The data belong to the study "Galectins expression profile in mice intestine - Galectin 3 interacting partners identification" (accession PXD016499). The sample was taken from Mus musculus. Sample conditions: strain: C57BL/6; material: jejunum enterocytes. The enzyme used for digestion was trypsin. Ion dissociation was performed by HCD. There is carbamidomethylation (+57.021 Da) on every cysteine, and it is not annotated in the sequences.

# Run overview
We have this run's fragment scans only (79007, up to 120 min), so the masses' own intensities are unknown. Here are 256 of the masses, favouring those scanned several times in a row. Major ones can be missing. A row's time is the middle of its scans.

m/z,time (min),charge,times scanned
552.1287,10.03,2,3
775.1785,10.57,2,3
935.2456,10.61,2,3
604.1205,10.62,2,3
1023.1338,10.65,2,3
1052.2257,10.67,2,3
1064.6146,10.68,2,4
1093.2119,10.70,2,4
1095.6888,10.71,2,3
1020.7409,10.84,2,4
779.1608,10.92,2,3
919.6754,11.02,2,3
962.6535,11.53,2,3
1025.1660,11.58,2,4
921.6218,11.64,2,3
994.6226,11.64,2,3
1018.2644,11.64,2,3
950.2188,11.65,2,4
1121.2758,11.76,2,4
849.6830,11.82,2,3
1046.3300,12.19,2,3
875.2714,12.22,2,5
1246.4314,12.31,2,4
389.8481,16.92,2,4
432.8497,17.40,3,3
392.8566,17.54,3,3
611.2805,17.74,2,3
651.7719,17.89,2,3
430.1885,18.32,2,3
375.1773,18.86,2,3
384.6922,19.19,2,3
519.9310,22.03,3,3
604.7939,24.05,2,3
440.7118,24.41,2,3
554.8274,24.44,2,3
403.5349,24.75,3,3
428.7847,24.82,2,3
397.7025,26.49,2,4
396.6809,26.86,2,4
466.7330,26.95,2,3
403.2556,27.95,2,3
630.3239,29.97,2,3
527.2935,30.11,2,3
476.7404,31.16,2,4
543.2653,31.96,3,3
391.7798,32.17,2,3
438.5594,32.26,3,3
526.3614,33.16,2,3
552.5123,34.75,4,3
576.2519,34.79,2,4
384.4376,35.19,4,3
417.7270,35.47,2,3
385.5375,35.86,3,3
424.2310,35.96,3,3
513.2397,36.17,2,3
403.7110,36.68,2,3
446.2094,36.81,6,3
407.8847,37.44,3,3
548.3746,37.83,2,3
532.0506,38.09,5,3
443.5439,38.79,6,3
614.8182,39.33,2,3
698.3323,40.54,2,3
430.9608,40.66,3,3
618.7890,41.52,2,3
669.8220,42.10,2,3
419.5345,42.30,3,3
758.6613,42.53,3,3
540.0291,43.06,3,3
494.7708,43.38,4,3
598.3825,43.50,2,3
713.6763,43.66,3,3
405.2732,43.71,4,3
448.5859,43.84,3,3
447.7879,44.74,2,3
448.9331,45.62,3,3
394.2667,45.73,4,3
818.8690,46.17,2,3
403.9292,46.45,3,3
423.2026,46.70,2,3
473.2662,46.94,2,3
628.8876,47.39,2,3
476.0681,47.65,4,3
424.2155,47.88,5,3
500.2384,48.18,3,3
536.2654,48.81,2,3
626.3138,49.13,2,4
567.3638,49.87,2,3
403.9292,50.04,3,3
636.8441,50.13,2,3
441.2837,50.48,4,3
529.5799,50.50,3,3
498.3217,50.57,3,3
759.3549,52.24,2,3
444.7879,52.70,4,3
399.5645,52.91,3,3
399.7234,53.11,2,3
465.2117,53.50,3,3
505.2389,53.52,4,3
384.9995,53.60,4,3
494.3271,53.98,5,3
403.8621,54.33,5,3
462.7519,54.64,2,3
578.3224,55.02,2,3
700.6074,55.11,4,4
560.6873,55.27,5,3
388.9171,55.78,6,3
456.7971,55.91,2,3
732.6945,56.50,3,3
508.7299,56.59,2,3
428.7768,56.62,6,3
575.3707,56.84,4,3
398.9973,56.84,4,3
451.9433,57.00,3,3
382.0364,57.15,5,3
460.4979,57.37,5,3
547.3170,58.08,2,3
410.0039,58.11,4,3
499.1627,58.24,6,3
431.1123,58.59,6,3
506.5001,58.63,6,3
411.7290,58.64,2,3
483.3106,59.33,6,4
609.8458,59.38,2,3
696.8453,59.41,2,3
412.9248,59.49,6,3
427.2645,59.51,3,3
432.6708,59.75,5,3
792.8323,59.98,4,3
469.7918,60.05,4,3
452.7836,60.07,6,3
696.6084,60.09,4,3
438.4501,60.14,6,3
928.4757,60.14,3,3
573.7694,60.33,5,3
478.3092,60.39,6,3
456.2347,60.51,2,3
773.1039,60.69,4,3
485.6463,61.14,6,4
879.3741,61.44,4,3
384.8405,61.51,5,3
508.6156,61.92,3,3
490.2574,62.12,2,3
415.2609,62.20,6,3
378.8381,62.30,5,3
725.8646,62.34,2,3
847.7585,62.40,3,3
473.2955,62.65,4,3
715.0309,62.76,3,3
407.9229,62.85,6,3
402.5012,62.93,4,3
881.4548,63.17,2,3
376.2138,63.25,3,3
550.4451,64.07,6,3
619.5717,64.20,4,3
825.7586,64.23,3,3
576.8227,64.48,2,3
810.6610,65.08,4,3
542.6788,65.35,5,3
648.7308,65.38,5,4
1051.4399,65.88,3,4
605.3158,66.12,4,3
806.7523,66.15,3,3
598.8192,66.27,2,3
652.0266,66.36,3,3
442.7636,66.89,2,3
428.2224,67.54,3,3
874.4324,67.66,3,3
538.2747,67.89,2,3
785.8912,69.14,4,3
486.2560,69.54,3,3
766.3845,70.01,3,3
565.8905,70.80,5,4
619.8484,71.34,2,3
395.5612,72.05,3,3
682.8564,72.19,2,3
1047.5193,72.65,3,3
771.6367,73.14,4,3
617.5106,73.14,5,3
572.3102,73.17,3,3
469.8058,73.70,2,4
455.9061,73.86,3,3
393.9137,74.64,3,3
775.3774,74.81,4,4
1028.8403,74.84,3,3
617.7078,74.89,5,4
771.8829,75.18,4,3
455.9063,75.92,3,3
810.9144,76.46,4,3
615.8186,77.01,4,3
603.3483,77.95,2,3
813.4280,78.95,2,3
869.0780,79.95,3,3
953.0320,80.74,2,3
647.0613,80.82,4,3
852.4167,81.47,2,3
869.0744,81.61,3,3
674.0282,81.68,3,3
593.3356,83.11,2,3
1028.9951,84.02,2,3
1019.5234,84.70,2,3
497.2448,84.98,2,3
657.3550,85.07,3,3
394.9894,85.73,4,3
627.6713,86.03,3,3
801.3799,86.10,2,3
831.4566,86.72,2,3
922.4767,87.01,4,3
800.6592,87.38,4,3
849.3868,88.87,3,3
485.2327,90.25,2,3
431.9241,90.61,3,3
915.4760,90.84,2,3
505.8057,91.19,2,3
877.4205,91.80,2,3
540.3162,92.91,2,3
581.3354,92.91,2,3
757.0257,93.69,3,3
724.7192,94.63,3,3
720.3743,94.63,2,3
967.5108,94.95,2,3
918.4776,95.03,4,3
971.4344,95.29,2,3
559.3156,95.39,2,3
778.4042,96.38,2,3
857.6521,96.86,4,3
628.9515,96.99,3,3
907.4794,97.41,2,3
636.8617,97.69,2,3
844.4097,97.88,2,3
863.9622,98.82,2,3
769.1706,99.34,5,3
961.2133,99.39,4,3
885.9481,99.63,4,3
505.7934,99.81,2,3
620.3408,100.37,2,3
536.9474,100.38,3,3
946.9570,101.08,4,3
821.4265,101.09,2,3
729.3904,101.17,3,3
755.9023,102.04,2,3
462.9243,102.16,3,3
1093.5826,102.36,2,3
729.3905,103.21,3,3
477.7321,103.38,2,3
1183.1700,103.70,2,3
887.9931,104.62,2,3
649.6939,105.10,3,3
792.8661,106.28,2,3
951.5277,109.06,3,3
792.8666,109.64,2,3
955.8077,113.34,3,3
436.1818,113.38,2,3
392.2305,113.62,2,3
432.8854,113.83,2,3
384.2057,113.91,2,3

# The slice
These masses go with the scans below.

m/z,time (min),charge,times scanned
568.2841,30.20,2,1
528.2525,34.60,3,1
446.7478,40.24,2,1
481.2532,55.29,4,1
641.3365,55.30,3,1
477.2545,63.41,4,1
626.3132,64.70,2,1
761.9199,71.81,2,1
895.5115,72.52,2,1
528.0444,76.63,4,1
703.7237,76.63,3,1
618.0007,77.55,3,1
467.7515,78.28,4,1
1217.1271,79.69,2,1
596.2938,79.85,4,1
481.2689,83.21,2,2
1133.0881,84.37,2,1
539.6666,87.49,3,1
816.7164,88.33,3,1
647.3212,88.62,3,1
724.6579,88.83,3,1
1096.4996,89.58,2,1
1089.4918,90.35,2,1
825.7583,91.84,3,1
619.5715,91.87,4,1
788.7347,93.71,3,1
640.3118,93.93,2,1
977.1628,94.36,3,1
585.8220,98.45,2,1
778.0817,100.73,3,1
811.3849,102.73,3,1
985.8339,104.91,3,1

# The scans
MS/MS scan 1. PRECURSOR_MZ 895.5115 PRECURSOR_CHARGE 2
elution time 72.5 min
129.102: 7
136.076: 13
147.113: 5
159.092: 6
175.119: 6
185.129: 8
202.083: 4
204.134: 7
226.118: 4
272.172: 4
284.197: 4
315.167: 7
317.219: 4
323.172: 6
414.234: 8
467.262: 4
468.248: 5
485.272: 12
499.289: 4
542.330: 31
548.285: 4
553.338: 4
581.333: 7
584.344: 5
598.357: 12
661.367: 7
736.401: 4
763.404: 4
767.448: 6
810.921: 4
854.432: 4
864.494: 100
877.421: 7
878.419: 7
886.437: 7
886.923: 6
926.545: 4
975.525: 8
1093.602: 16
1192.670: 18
Match: IAVSNIVTQPPQPGAIGK, near certain
Fragment matches: y1 147.11; y2 204.13; y3 317.22; y6 542.33; y8 767.45; y9 864.49; y11 1093.60; y12 1192.67; b2 185.13; b3 284.20; b5 485.27; b6 598.36; y1-H2O 129.10; y10-NH3 975.53; b5-H2O 467.26; b5-NH3 468.25; b6-NH3 581.33; internal SN 202.08; internal QP 226.12; internal SNI 315.17; internal QPP 323.17; internal VSNI 414.23; internal PPQPGA 548.29

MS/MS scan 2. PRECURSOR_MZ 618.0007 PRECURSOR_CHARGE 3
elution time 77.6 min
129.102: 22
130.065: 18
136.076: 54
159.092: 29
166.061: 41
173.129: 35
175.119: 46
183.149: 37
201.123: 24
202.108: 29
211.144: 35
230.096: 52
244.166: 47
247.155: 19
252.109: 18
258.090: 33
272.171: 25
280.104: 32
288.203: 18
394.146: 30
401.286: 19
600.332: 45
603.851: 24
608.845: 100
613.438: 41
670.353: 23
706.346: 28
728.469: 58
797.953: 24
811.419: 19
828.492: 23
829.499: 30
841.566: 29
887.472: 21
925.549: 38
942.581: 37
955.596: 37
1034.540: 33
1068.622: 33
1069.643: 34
Match: unknown

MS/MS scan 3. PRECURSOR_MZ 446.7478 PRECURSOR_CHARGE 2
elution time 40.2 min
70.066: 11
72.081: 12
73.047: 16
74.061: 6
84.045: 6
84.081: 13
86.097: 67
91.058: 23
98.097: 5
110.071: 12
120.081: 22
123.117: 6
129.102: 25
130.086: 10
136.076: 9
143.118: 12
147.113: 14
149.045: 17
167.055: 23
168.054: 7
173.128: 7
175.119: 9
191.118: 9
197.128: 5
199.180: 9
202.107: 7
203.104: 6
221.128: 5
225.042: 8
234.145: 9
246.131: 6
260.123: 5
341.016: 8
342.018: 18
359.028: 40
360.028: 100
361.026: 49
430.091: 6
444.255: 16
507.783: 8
Match: LSTFPATR, very likely
Fragment matches: y1 175.12; y4 444.26; a2 173.13; P immonium 70.07; T immonium 74.06; L/I immonium 86.10; F immonium 120.08

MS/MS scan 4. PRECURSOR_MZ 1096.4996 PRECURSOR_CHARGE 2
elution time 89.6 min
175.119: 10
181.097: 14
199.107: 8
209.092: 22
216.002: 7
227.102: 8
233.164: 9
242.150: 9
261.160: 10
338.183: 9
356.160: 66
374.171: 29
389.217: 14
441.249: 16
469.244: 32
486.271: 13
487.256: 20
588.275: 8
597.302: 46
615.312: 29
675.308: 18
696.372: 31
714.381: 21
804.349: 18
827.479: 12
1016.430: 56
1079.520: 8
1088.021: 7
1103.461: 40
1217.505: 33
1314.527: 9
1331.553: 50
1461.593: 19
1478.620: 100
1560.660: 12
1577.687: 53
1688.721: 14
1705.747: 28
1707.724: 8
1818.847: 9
Match: [Acetyl]-SPFLQVFNNSPDESSYYR, likely
Fragment matches: y1 175.12; y2 338.18; y4 588.28; y5 675.31; y6 804.35; y8 1016.43; y9 1103.46; y10 1217.51; y11 1331.55; y12 1478.62; y13 1577.69; y14 1705.75; b2 227.10; b3 374.17; b4 487.26; b5 615.31; b6 714.38; y11-NH3 1314.53; y12-NH3 1461.59; y13-NH3 1560.66; y14-NH3 1688.72; b2-H2O 209.09; b3-H2O 356.16; b4-H2O 469.24; b5-H2O 597.30; b6-H2O 696.37; a2 199.11; internal FL-CO 233.16; internal LQ 242.15; internal FL 261.16; internal FLQ 389.22; internal PFLQ 486.27

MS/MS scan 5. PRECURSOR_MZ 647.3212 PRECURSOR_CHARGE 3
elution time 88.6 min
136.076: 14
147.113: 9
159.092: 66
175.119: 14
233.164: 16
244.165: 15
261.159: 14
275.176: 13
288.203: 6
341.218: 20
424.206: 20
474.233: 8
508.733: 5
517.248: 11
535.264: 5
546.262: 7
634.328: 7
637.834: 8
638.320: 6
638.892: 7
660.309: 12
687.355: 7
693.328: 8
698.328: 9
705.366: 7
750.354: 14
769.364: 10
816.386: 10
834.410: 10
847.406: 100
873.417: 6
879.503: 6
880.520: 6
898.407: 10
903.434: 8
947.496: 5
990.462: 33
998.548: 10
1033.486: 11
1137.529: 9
Match: LSEEASQALIEAYVNM[Oxidation]R, very likely
Fragment matches: y1 175.12; y4 535.26; y5 698.33; y6 769.36; y7 898.41; y5-CH4SO 634.33; y6-CH4SO 705.37; y7-CH4SO 834.41; y8-CH4SO 947.50; Y immonium 136.08

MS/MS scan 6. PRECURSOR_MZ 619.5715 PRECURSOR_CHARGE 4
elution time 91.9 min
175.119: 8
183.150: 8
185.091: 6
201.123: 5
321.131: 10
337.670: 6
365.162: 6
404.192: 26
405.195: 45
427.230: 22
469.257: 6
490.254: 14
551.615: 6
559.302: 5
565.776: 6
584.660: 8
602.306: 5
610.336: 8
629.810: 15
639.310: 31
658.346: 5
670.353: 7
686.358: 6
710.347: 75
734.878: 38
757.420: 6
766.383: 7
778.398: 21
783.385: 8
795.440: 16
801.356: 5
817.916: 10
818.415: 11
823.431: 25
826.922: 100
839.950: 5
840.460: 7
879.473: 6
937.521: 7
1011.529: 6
Match: [Acetyl]-RLDPDAIPSPIQVIEDDRNNR, toss-up; or [Acetyl]-RIDPDAIPSPIQVIEDDRNNR, toss-up
The I/L forms fit the peaks equally well.
Fragment matches, taking the likeliest candidate: y1 175.12; y4 559.30; y5^2 337.67; y9^2 565.78; y10^2 629.81; y11^2 686.36; y12^2 734.88; y12^3 490.25; y13^2 778.40; y14^2 826.92; y14^3 551.62; b3 427.23; b5 639.31; b6 710.35; b7 823.43; y14-H2O^2 817.92; y14-NH3^2 818.42; a7 795.44; internal PS 185.09

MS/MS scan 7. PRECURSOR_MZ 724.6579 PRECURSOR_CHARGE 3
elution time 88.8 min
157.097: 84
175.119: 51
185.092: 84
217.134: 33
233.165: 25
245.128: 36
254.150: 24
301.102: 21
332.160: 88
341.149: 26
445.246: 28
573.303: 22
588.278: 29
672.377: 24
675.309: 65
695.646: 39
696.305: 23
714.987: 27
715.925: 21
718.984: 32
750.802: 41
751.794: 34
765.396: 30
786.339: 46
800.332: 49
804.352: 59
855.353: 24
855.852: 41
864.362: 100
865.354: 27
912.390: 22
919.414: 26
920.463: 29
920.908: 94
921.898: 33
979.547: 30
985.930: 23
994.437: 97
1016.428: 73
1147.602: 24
Match: SPFLQVFNNSPDESSYYR, carrying a sodium ion in place of a proton (+21.982 Da) at an undetermined site, very likely
Fragment matches: y1 175.12; y4 588.28; y5 675.31; y6 804.35; y12^2 750.80; y13^2 800.33; y14^2 864.36; y15^2 920.91; y16^2 994.44; y17^3 695.65; b2 185.09; b3 332.16; b4 445.25; b5 573.30; b6 672.38; y6-H2O 786.34; y14-NH3^2 855.85; y15-NH3^2 912.39; y16-NH3^2 985.93; a2 157.10; parent-NH3^3 718.98; internal PF-CO 217.13; internal PF 245.13

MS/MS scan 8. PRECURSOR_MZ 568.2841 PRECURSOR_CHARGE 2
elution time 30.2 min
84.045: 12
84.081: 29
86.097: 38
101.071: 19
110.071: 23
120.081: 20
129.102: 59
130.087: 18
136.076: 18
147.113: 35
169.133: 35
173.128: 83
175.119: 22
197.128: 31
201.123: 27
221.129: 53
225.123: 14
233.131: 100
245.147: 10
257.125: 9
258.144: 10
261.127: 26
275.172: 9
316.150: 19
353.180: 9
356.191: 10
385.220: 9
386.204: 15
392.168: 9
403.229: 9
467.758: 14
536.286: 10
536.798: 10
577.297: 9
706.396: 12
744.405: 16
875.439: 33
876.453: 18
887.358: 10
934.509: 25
Match: M[Oxidation]IMNNIQQK, near certain
Fragment matches: y1 147.11; y2 275.17; y3 403.23; y6 744.41; y7 875.44; b2 261.13; b3 392.17; y1-H2O 129.10; y1-NH3 130.09; y2-NH3 258.14; y3-H2O 385.22; y3-NH3 386.20; b2-CH4SO 197.13; a2 233.13; parent-CH4SO^2 536.29; internal NIQ 356.19; Q-NH3 immonium 84.05; K-NH3 immonium 84.08; L/I immonium 86.10; Q immonium 101.07

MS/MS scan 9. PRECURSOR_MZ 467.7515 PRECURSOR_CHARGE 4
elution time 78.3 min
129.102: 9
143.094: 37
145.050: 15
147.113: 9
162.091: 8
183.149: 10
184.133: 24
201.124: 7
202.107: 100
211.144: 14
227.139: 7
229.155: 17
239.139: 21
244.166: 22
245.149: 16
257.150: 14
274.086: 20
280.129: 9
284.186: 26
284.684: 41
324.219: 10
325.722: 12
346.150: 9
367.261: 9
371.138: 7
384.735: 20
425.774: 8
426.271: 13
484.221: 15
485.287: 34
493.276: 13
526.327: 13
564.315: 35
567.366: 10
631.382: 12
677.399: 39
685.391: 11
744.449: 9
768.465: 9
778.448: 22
Match: [Acetyl]-ACPLLANDNILHHLPK, toss-up
Fragment matches: y1 147.11; y2 244.17; y6 744.45; b2 274.09; b3 371.14; b4 484.22; y1-H2O 129.10; y2-NH3 227.14

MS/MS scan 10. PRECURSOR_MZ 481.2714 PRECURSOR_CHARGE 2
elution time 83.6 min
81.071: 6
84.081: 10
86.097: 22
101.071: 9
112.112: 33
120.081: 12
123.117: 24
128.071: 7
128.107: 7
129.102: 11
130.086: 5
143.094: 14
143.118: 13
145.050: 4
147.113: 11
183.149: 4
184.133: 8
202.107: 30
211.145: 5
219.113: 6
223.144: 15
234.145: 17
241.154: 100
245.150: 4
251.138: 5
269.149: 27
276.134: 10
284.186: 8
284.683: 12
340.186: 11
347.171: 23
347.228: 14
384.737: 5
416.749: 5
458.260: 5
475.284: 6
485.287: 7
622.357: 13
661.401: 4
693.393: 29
Match: [Delta:H(2)C(2)]-ELAFQISK, very likely
Fragment matches: y1 147.11; y2 234.15; y3 347.23; y4 475.28; y5 622.36; y6 693.39; b2 269.15; b3 340.19; y1-H2O 129.10; y1-NH3 130.09; y4-NH3 458.26; b2-H2O 251.14; a1 128.07; a2 241.15; internal AF 219.11; internal FQ 276.13; internal AFQ 347.17; K-NH3 immonium 84.08; L/I immonium 86.10; Q immonium 101.07; F immonium 120.08

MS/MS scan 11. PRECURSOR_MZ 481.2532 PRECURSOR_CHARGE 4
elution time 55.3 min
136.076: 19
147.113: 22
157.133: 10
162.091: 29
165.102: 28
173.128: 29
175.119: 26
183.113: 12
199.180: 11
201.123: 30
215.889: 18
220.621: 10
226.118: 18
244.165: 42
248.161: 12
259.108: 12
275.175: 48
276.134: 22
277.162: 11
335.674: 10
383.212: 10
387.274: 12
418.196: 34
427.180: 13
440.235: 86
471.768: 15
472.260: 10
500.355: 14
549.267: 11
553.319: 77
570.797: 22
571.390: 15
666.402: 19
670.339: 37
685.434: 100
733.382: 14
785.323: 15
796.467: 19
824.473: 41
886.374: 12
Match: VTM[Oxidation]GGDHSLAIGTIIGHAR, very likely
Fragment matches: y1 175.12; y3 383.21; y4 440.24; y4^2 220.62; y5 553.32; y5^2 277.16; y6 666.40; y8 824.47; b2 201.12; b2-H2O 183.11; a2 173.13

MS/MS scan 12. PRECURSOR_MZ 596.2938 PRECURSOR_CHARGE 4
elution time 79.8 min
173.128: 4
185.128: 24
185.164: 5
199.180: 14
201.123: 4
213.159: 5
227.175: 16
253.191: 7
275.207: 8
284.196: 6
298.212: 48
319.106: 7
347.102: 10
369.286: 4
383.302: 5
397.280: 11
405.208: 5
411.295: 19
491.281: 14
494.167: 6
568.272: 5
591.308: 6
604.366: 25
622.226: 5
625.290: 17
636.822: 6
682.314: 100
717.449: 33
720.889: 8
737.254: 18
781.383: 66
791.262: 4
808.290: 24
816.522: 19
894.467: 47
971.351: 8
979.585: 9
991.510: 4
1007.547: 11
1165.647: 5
Match: DVHHEPVYPQPPFTFSELSR, toss-up
Fragment matches: y5 591.31

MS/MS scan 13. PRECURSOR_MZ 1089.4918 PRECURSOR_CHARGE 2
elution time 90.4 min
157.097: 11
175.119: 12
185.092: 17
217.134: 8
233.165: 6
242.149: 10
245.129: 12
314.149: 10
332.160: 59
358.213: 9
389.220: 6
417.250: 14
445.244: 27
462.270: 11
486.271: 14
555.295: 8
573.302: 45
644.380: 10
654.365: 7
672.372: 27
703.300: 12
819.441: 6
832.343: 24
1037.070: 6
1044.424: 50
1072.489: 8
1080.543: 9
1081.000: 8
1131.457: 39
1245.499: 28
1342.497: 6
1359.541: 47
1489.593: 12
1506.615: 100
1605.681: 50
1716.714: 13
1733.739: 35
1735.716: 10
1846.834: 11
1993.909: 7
Match: SPFLQVFNNSPDESS[Formyl]YYR, toss-up; or SPFLQVFNNSPDES[Formyl]SYYR, toss-up
Positional isomers that this scan does not fully resolve.
Fragment matches, taking the likeliest candidate: y1 175.12; y5 703.30; y6 832.34; y8 1044.42; y9 1131.46; y10 1245.50; y11 1359.54; y12 1506.62; y13 1605.68; y14 1733.74; y15 1846.83; y16 1993.91; b2 185.09; b3 332.16; b4 445.24; b5 573.30; b6 672.37; b7 819.44; y12-NH3 1489.59; y14-NH3 1716.71; b3-H2O 314.15; b5-H2O 555.30; b6-H2O 654.37; a2 157.10; a4 417.25; a6 644.38; internal PF-CO 217.13; internal LQ 242.15; internal PF 245.13; internal PFL 358.21; internal FLQ 389.22; internal PFLQ 486.27

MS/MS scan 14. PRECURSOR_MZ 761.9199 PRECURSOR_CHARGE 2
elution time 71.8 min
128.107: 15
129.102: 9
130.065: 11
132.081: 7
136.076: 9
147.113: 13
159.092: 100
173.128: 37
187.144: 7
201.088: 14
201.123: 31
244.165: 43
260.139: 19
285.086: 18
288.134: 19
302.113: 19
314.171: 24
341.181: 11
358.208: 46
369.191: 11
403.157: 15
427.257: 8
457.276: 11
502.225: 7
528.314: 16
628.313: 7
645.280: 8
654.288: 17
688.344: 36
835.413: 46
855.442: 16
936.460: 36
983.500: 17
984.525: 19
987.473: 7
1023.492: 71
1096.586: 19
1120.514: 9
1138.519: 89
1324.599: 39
Match: AELLLQNLQNGGPR, very likely
Fragment matches: y6 628.31; y8 855.44; y9 983.50; y10 1096.59; b2 201.09; b3 314.17; b4 427.26; y4-NH3 369.19
Probable second peptide in the scan: VTWDSTFCAVNPK, 2+, precursor 762.86. Ions: y1 147.11; b2 201.12; y2 244.17; y3 358.21; y4 457.28; b4 502.23; y5 528.31; y6 688.34; y7 835.41; y8 936.46; y9 1023.49; y10 1138.52; y11 1324.60

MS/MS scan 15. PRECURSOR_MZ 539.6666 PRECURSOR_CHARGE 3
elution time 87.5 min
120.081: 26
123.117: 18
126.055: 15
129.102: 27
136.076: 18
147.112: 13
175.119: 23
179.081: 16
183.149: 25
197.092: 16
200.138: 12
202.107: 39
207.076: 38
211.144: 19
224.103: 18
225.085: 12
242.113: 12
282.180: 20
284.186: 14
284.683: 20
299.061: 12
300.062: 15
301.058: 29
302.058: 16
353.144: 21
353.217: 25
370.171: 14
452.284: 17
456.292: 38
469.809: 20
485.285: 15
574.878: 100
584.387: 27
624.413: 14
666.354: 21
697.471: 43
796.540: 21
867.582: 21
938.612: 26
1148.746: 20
Match: [Acetyl]-QAQVPLAAVIKPLAR, likely
Fragment matches: y1 175.12; y4 456.29; y5 584.39; y6 697.47; y7 796.54; y8 867.58; y9 938.61; y9^2 469.81; y11 1148.75; y11^2 574.88; y12^2 624.41; b2 242.11; b3 370.17; y5-NH3^2 284.19; b2-H2O 224.10; b2-NH3 225.09; b3-NH3 353.14; internal PL-CO 183.15; internal PL 211.14; internal PLA 282.18; internal PLAA 353.22; internal PLAAV 452.28

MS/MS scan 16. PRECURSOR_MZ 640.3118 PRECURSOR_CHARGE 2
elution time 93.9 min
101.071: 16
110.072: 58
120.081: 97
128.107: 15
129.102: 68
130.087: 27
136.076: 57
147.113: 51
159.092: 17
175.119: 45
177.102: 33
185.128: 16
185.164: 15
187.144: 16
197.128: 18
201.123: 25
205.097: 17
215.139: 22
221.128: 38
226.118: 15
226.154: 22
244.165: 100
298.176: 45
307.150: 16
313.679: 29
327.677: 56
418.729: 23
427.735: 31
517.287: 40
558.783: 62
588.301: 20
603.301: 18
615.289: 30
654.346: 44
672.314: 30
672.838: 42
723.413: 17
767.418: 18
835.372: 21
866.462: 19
Match: [Formyl]-GVLFYGPPGCGK, long shot
Fragment matches: y1 147.11; y6 615.29; y7 672.31; y8 835.37; b3 298.18; y1-H2O 129.10; y1-NH3 130.09; F immonium 120.08; Y immonium 136.08

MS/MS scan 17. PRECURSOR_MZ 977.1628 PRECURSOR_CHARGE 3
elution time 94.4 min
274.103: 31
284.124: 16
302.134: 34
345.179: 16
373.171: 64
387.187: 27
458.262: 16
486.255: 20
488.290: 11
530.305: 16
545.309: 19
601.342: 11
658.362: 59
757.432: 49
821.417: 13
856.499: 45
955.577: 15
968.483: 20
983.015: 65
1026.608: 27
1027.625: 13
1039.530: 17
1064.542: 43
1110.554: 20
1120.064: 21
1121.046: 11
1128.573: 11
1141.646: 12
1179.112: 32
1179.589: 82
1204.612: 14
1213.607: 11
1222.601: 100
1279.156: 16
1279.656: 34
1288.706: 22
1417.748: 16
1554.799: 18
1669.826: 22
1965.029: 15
Match: VSDAISTQYPVVDHEFDAVVVGAGGAGLR, near certain
Fragment matches: y6 530.31; y7 601.34; y8 658.36; y9 757.43; y10 856.50; y11 955.58; y12 1026.61; y13 1141.65; y14 1288.71; y15 1417.75; y16 1554.80; y17 1669.83; y20 1965.03; y20^2 983.02; y21^2 1064.54; y22^2 1128.57; y23^2 1179.11; y24^2 1222.60; y25^2 1279.16; b3 302.13; b4 373.17; b5 486.26; y22-NH3^2 1120.06; y24-H2O^2 1213.61; b3-H2O 284.12; a4 345.18; a5 458.26; internal SDA 274.10; internal SDAI 387.19; y25^2 isotope 1279.66

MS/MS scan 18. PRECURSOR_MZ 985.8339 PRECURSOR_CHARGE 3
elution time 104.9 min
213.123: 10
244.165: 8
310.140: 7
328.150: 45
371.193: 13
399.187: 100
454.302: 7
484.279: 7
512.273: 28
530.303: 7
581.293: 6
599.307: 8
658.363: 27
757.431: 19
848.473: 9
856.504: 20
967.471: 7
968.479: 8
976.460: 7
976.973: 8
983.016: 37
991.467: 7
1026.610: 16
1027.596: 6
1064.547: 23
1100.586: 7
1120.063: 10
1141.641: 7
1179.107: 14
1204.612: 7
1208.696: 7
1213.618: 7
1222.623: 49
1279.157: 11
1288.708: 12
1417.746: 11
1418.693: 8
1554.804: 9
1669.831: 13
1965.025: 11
Against scan 17, the neutral mass is about 26.01 Da heavier. The peaks in common include that scan's y16, y17, y20, y20^2, y21^2, y23^2, y24^2 and y25^2. Moved by the same mass: scan 17's b3 to 328.15, b4 to 399.19, b5 to 512.27.
Match: [Delta:H(2)C(2)]-VSDAISTQYPVVDHEFDAVVVGAGGAGLR, very likely
Fragment matches: y6 530.30; y8 658.36; y9 757.43; y10 856.50; y12 1026.61; y13 1141.64; y14 1288.71; y15 1417.75; y16 1554.80; y17 1669.83; y20 1965.03; y20^2 983.02; y21^2 1064.55; y23^2 1179.11; y24^2 1222.62; y25^2 1279.16; b2 213.12; b3 328.15; b4 399.19; b5 512.27; b6 599.31; b9 991.47; b23^2 1213.62; y22-NH3^2 1120.06; b3-H2O 310.14; b6-H2O 581.29; b23-H2O^2 1204.61; a4 371.19; a5 484.28

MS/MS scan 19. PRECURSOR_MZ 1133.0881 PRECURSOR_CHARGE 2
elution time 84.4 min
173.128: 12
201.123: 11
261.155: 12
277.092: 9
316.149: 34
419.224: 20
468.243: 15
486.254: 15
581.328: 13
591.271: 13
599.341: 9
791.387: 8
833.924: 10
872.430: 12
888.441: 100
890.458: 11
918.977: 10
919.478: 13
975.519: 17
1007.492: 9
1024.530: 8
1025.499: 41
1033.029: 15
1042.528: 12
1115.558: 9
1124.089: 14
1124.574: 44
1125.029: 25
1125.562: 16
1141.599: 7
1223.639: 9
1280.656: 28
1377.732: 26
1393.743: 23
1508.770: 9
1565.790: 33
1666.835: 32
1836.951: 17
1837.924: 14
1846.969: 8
Match: TVDLGLTGDLGVVHPSLGDSANK, near certain
Fragment matches: y2 261.16; y4 419.22; y6 591.27; y8 791.39; y9 888.44; y10 1025.50; y11 1124.57; y12 1223.64; y13 1280.66; y14 1393.74; y15 1508.77; y16 1565.79; y17 1666.84; y17^2 833.92; y18^2 890.46; y19 1836.95; y19^2 918.98; y20^2 975.52; y21^2 1033.03; b2 201.12; b3 316.15; b5 486.25; b6 599.34; b9 872.43; b11 1042.53; b12 1141.60; b14 1377.73; b19 1846.97; y10-H2O 1007.49; b5-H2O 468.24; b6-H2O 581.33; b11-H2O 1024.53; a2 173.13; parent-H2O^2 1124.09; y19^2 isotope 919.48

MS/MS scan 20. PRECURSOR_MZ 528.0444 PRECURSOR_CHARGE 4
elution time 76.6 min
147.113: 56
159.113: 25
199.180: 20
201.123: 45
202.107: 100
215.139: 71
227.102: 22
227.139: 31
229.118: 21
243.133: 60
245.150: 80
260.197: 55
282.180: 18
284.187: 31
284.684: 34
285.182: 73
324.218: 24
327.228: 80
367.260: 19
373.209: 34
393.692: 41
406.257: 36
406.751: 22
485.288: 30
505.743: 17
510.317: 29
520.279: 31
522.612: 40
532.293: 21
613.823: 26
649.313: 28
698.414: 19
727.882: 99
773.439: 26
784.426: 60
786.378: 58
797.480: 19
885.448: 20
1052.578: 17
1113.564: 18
Match: LELSVLSESVHSLRPSDIK, very likely
Fragment matches: y1 147.11; y2 260.20; y9 1052.58; y13^2 727.88; y14^2 784.43; b2 243.13; a2 215.14

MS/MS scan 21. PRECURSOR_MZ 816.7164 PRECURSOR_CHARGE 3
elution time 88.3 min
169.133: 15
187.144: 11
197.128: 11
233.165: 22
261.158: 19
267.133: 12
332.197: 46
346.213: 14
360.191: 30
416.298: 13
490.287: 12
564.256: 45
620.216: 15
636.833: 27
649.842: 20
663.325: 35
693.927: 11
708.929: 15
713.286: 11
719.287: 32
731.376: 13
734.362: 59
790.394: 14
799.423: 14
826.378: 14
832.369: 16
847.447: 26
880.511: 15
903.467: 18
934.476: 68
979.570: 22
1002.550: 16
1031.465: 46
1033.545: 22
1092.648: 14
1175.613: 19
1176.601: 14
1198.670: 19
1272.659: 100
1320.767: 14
Match: FIECYIAEQNM[Oxidation]VSIAVGCATR, very likely
Fragment matches: y5 564.26; y6 663.33; y7 734.36; y8 847.45; y9 934.48; y10 1033.55; b2 261.16; b6 826.38; a2 233.17

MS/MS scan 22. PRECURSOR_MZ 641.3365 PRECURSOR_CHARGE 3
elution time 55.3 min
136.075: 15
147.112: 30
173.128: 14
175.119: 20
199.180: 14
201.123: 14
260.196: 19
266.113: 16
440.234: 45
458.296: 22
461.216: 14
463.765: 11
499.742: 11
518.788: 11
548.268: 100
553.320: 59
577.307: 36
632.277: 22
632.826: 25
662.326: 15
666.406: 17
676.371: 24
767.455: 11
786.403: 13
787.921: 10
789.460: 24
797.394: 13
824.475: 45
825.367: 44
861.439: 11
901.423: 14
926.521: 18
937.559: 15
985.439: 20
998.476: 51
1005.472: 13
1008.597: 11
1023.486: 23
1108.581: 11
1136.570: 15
The same neutral mass as scan 11, in a different charge state and at about the same time. Recurring here: that scan's b2, y1, y4, y5, y6 and y8.
Match: VTM[Oxidation]GGDHSLAIGTIIGHAR, near certain
Fragment matches: y1 175.12; y4 440.23; y5 553.32; y6 666.41; y7 767.46; y8 824.48; y9 937.56; y10 1008.60; y16^2 787.92; y17^2 861.44; b2 201.12; b10 985.44; a2 173.13

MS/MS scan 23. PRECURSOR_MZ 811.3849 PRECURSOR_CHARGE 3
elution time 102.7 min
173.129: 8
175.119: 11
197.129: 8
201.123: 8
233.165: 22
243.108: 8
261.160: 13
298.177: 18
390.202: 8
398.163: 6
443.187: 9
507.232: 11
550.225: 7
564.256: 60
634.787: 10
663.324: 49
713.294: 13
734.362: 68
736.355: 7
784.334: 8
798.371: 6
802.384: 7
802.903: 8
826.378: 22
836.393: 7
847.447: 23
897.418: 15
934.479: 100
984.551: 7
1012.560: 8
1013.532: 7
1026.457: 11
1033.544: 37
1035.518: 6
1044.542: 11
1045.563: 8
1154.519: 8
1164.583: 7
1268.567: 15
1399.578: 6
Compared with scan 21, this peptide measures about 15.99 Da lighter. Shared peaks include scan 21's b2, b6, y5, y6, y7, y8, y9 and y10.
Match: FIECYIAEQNMVSIAVGCATR, near certain
Fragment matches: y1 175.12; y4 507.23; y5 564.26; y6 663.32; y7 734.36; y8 847.45; y9 934.48; y10 1033.54; y11 1164.58; b2 261.16; b3 390.20; b5 713.29; b6 826.38; b7 897.42; b8 1026.46; b9 1154.52; b10 1268.57; a2 233.17; internal SI-CO 173.13; internal SI 201.12; internal QN 243.11; internal AEQN 443.19

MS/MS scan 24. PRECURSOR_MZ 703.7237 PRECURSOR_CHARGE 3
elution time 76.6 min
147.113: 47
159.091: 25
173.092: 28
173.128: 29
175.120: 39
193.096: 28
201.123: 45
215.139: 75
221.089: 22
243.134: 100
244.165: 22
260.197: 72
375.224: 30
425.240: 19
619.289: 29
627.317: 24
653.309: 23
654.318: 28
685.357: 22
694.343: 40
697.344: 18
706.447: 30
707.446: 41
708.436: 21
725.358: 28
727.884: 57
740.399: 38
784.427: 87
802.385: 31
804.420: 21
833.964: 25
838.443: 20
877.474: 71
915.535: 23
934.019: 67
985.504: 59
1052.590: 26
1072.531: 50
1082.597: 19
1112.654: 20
The same neutral mass as scan 20, in a different charge state and at about the same time. Recurring here: that scan's b2, y1, y2, y9, y13^2 and y14^2.
Match: LELSVLSESVHSLRPSDIK, near certain
Fragment matches: y1 147.11; y2 260.20; y3 375.22; y8 915.54; y9 1052.59; y13^2 727.88; y14^2 784.43; y15^2 833.96; y16^2 877.47; y17^2 934.02; b2 243.13; b4-H2O 425.24; a2 215.14; internal LS-CO 173.13; internal LS 201.12

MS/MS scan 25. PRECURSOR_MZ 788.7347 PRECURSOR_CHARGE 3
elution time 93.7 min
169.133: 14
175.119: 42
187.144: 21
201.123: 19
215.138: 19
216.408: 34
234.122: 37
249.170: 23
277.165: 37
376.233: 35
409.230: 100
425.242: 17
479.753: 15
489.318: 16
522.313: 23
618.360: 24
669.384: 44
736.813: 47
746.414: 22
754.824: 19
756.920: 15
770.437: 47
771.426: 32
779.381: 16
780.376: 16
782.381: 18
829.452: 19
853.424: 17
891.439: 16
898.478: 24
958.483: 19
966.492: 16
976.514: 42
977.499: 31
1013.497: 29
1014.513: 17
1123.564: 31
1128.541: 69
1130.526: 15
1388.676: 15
Match: [Delta:H(2)C(2)]-IHVIEQTEFIDDQTFLPHR, very likely
Fragment matches: y1 175.12; y3 409.23; y4 522.31; y5 669.38; y6 770.44; y7 898.48; y8 1013.50; y9 1128.54; y11 1388.68; b2 277.17; b3 376.23; b4 489.32; b5 618.36; b6 746.41; b8 976.51; b9 1123.56; b7-H2O 829.45; b8-H2O 958.48; b8-H2O^2 479.75; a2 249.17

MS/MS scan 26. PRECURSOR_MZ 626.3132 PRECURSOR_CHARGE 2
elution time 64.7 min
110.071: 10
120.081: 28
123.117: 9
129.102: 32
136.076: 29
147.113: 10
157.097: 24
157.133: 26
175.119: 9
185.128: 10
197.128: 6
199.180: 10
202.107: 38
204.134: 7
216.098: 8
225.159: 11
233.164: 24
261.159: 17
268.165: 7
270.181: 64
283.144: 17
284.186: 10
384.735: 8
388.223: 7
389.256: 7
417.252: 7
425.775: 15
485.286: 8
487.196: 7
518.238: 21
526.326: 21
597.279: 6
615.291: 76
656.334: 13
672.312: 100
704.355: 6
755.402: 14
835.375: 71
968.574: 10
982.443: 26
Match: GVLFYGPPGCGK, near certain
Fragment matches: y1 147.11; y2 204.13; y5 518.24; y6 615.29; y7 672.31; y8 835.38; y9 982.44; b2 157.10; b3 270.18; b4 417.25; a2 129.10; a4 389.26; internal LF-CO 233.16; internal LF 261.16; F immonium 120.08; Y immonium 136.08

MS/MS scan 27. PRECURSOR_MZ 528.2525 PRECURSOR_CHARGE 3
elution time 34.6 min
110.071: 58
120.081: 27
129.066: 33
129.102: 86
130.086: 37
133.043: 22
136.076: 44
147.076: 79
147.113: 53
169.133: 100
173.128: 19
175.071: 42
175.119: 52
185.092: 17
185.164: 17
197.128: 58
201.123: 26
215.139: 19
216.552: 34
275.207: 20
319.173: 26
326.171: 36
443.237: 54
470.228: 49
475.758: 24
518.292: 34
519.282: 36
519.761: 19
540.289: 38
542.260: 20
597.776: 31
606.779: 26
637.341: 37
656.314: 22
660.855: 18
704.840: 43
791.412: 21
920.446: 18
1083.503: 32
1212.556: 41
Match: SSPVEYECINEKK, near certain
Fragment matches: y1 147.11; y2 275.21; y4 518.29; y6 791.41; y7 920.45; y8 1083.50; y8^2 542.26; y9 1212.56; y9^2 606.78; y10^2 656.31; y11^2 704.84; y11^3 470.23; b2 175.07; y1-H2O 129.10; y1-NH3 130.09; y9-H2O^2 597.78; a2 147.08; internal PVE 326.17; C(cam) immonium 133.04; Y immonium 136.08

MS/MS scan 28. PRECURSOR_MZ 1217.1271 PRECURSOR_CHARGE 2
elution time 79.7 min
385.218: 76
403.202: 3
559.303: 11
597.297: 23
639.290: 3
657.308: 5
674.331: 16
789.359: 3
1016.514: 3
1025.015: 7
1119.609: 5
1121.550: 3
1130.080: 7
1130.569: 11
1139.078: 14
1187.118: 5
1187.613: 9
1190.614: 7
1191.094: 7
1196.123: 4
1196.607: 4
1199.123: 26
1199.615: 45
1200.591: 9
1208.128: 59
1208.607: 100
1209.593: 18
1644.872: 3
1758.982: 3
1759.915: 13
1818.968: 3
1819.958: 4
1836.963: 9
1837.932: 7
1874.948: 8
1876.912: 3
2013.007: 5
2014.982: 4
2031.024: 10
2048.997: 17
Match: RLDPDAIPSPIQVIEDDRNNR, toss-up; or RIDPDAIPSPIQVIEDDRNNR, toss-up
The I/L forms fit the peaks equally well.
Fragment matches, taking the likeliest candidate: y3 403.20; y4 559.30; y5 674.33; y6 789.36; y9 1130.57; y16 1836.96; y18 2049.00; y18^2 1025.02; y20^2 1139.08; b3 385.22; b5 597.30; b15 1644.87; b16 1759.92; b17 1874.95; b18 2031.02; b20^2 1130.08; y5-NH3 657.31; y16-H2O 1818.97; y18-NH3^2 1016.51; b18-H2O 2013.01; b20-NH3^2 1121.55; parent-H2O^2 1208.13; parent-NH3^2 1208.61; y16-H2O isotope 1819.96

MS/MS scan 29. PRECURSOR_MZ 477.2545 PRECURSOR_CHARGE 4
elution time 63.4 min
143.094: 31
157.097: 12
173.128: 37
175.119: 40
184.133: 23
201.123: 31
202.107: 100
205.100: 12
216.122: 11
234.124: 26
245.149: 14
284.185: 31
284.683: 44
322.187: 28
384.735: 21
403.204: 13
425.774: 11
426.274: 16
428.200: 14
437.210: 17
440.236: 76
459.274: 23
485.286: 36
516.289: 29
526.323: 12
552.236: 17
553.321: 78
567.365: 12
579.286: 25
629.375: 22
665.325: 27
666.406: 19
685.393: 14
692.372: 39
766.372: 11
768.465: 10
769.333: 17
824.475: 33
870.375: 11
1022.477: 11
Compared with scan 11, this peptide measures about 15.99 Da lighter. Shared peaks include that scan's b2, y1, y4, y5, y6 and y8.
Match: VTMGGDHSLAIGTIIGHAR, very likely
Fragment matches: y1 175.12; y4 440.24; y5 553.32; y6 666.41; y8 824.48; b2 201.12; b5-H2O 428.20; a2 173.13

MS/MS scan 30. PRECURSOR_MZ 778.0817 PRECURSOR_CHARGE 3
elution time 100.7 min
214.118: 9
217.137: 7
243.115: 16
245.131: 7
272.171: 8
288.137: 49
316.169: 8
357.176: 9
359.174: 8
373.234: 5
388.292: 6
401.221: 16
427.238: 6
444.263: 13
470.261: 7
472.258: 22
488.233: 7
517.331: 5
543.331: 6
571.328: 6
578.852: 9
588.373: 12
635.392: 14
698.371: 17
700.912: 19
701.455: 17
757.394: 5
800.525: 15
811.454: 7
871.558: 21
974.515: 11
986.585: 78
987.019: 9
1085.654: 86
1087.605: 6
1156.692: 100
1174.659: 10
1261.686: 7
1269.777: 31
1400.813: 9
Match: AAAFGPDQSLLSPVHVLDLEPR, toss-up
Fragment matches: y2 272.17; y10 1174.66; y11 1261.69; b3 214.12
Probable second peptide in the scan: LDQLIYIPLPDEK, 2+, precursor 778.93. Ions: b3 357.18; b4 470.26; y4 488.23; y6 698.37; y7 811.45; y8 974.52; y9 1087.61

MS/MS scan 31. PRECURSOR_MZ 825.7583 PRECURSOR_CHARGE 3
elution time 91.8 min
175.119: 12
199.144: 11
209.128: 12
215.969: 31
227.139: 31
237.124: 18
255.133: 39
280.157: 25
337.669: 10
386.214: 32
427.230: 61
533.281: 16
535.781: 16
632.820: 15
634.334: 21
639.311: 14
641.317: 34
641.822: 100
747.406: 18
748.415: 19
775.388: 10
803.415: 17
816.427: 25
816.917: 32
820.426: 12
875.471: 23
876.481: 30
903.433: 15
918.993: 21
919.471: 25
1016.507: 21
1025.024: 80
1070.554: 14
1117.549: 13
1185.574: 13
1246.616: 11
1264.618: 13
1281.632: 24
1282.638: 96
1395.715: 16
Match: [Acetyl]-RLDPDAIPSPIQVIEDDRNNR, long shot; or [Acetyl]-RIDPDAIPSPIQVIEDDRNNR, long shot
The I/L forms fit the peaks equally well.
Fragment matches, taking the likeliest candidate: y1 175.12; y4^2 280.16; y5^2 337.67; y16^2 918.99; y18^2 1025.02; b3 427.23; b5 639.31; y18-NH3^2 1016.51

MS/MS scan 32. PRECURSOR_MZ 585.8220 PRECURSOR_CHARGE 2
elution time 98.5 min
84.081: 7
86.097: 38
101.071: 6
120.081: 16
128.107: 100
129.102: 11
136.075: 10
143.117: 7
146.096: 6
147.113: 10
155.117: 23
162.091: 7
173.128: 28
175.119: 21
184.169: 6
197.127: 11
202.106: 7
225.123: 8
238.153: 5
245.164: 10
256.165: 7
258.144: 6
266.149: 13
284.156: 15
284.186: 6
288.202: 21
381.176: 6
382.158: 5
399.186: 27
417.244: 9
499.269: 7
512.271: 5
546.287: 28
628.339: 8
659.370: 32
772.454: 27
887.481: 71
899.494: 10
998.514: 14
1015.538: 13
Match: [Acetyl]-LQDLIEEIR, very likely
Fragment matches: y1 175.12; y2 288.20; y3 417.24; y4 546.29; y5 659.37; y6 772.45; y7 887.48; y8 1015.54; b3 399.19; b4 512.27; y8-NH3 998.51; y8-H2O^2 499.27; b2-H2O 266.15; b3-H2O 381.18; b3-NH3 382.16; a1 128.11; a2 256.17; L/I immonium 86.10; Q immonium 101.07

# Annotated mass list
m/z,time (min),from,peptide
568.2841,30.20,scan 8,M[Oxidation]IMNNIQQK
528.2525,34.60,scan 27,SSPVEYECINEKK
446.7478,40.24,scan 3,LSTFPATR
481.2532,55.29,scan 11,VTM[Oxidation]GGDHSLAIGTIIGHAR
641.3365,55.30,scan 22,VTM[Oxidation]GGDHSLAIGTIIGHAR
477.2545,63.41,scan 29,VTMGGDHSLAIGTIIGHAR
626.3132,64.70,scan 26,GVLFYGPPGCGK
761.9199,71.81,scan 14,AELLLQNLQNGGPR
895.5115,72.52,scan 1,IAVSNIVTQPPQPGAIGK
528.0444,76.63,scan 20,LELSVLSESVHSLRPSDIK
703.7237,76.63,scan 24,LELSVLSESVHSLRPSDIK
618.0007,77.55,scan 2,unlabelled
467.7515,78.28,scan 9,[Acetyl]-ACPLLANDNILHHLPK (only a guess)
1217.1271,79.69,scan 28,RLDPDAIPSPIQVIEDDRNNR (I or L uncertain)
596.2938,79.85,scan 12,DVHHEPVYPQPPFTFSELSR (uncertain)
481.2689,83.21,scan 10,[Delta:H(2)C(2)]-ELAFQISK
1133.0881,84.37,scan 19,TVDLGLTGDLGVVHPSLGDSANK
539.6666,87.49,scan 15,[Acetyl]-QAQVPLAAVIKPLAR (uncertain)
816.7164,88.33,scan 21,FIECYIAEQNM[Oxidation]VSIAVGCATR
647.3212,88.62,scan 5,LSEEASQALIEAYVNM[Oxidation]R
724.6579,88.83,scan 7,SPFLQVFNNSPDESSYYR + a sodium ion in place of a proton (+21.982 Da) (site open)
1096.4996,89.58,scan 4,[Acetyl]-SPFLQVFNNSPDESSYYR (uncertain)
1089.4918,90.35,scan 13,SPFLQVFNNSPDESS[Formyl]YYR (site uncertain)
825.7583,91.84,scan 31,[Acetyl]-RLDPDAIPSPIQVIEDDRNNR (only a guess)
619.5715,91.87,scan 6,[Acetyl]-RLDPDAIPSPIQVIEDDRNNR (I or L uncertain)
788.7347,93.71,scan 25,[Delta:H(2)C(2)]-IHVIEQTEFIDDQTFLPHR
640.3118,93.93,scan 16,[Formyl]-GVLFYGPPGCGK (only a guess)
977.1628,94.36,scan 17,VSDAISTQYPVVDHEFDAVVVGAGGAGLR
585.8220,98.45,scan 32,[Acetyl]-LQDLIEEIR
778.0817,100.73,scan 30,AAAFGPDQSLLSPVHVLDLEPR (uncertain)
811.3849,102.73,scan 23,FIECYIAEQNMVSIAVGCATR
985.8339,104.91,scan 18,[Delta:H(2)C(2)]-VSDAISTQYPVVDHEFDAVVVGAGGAGLR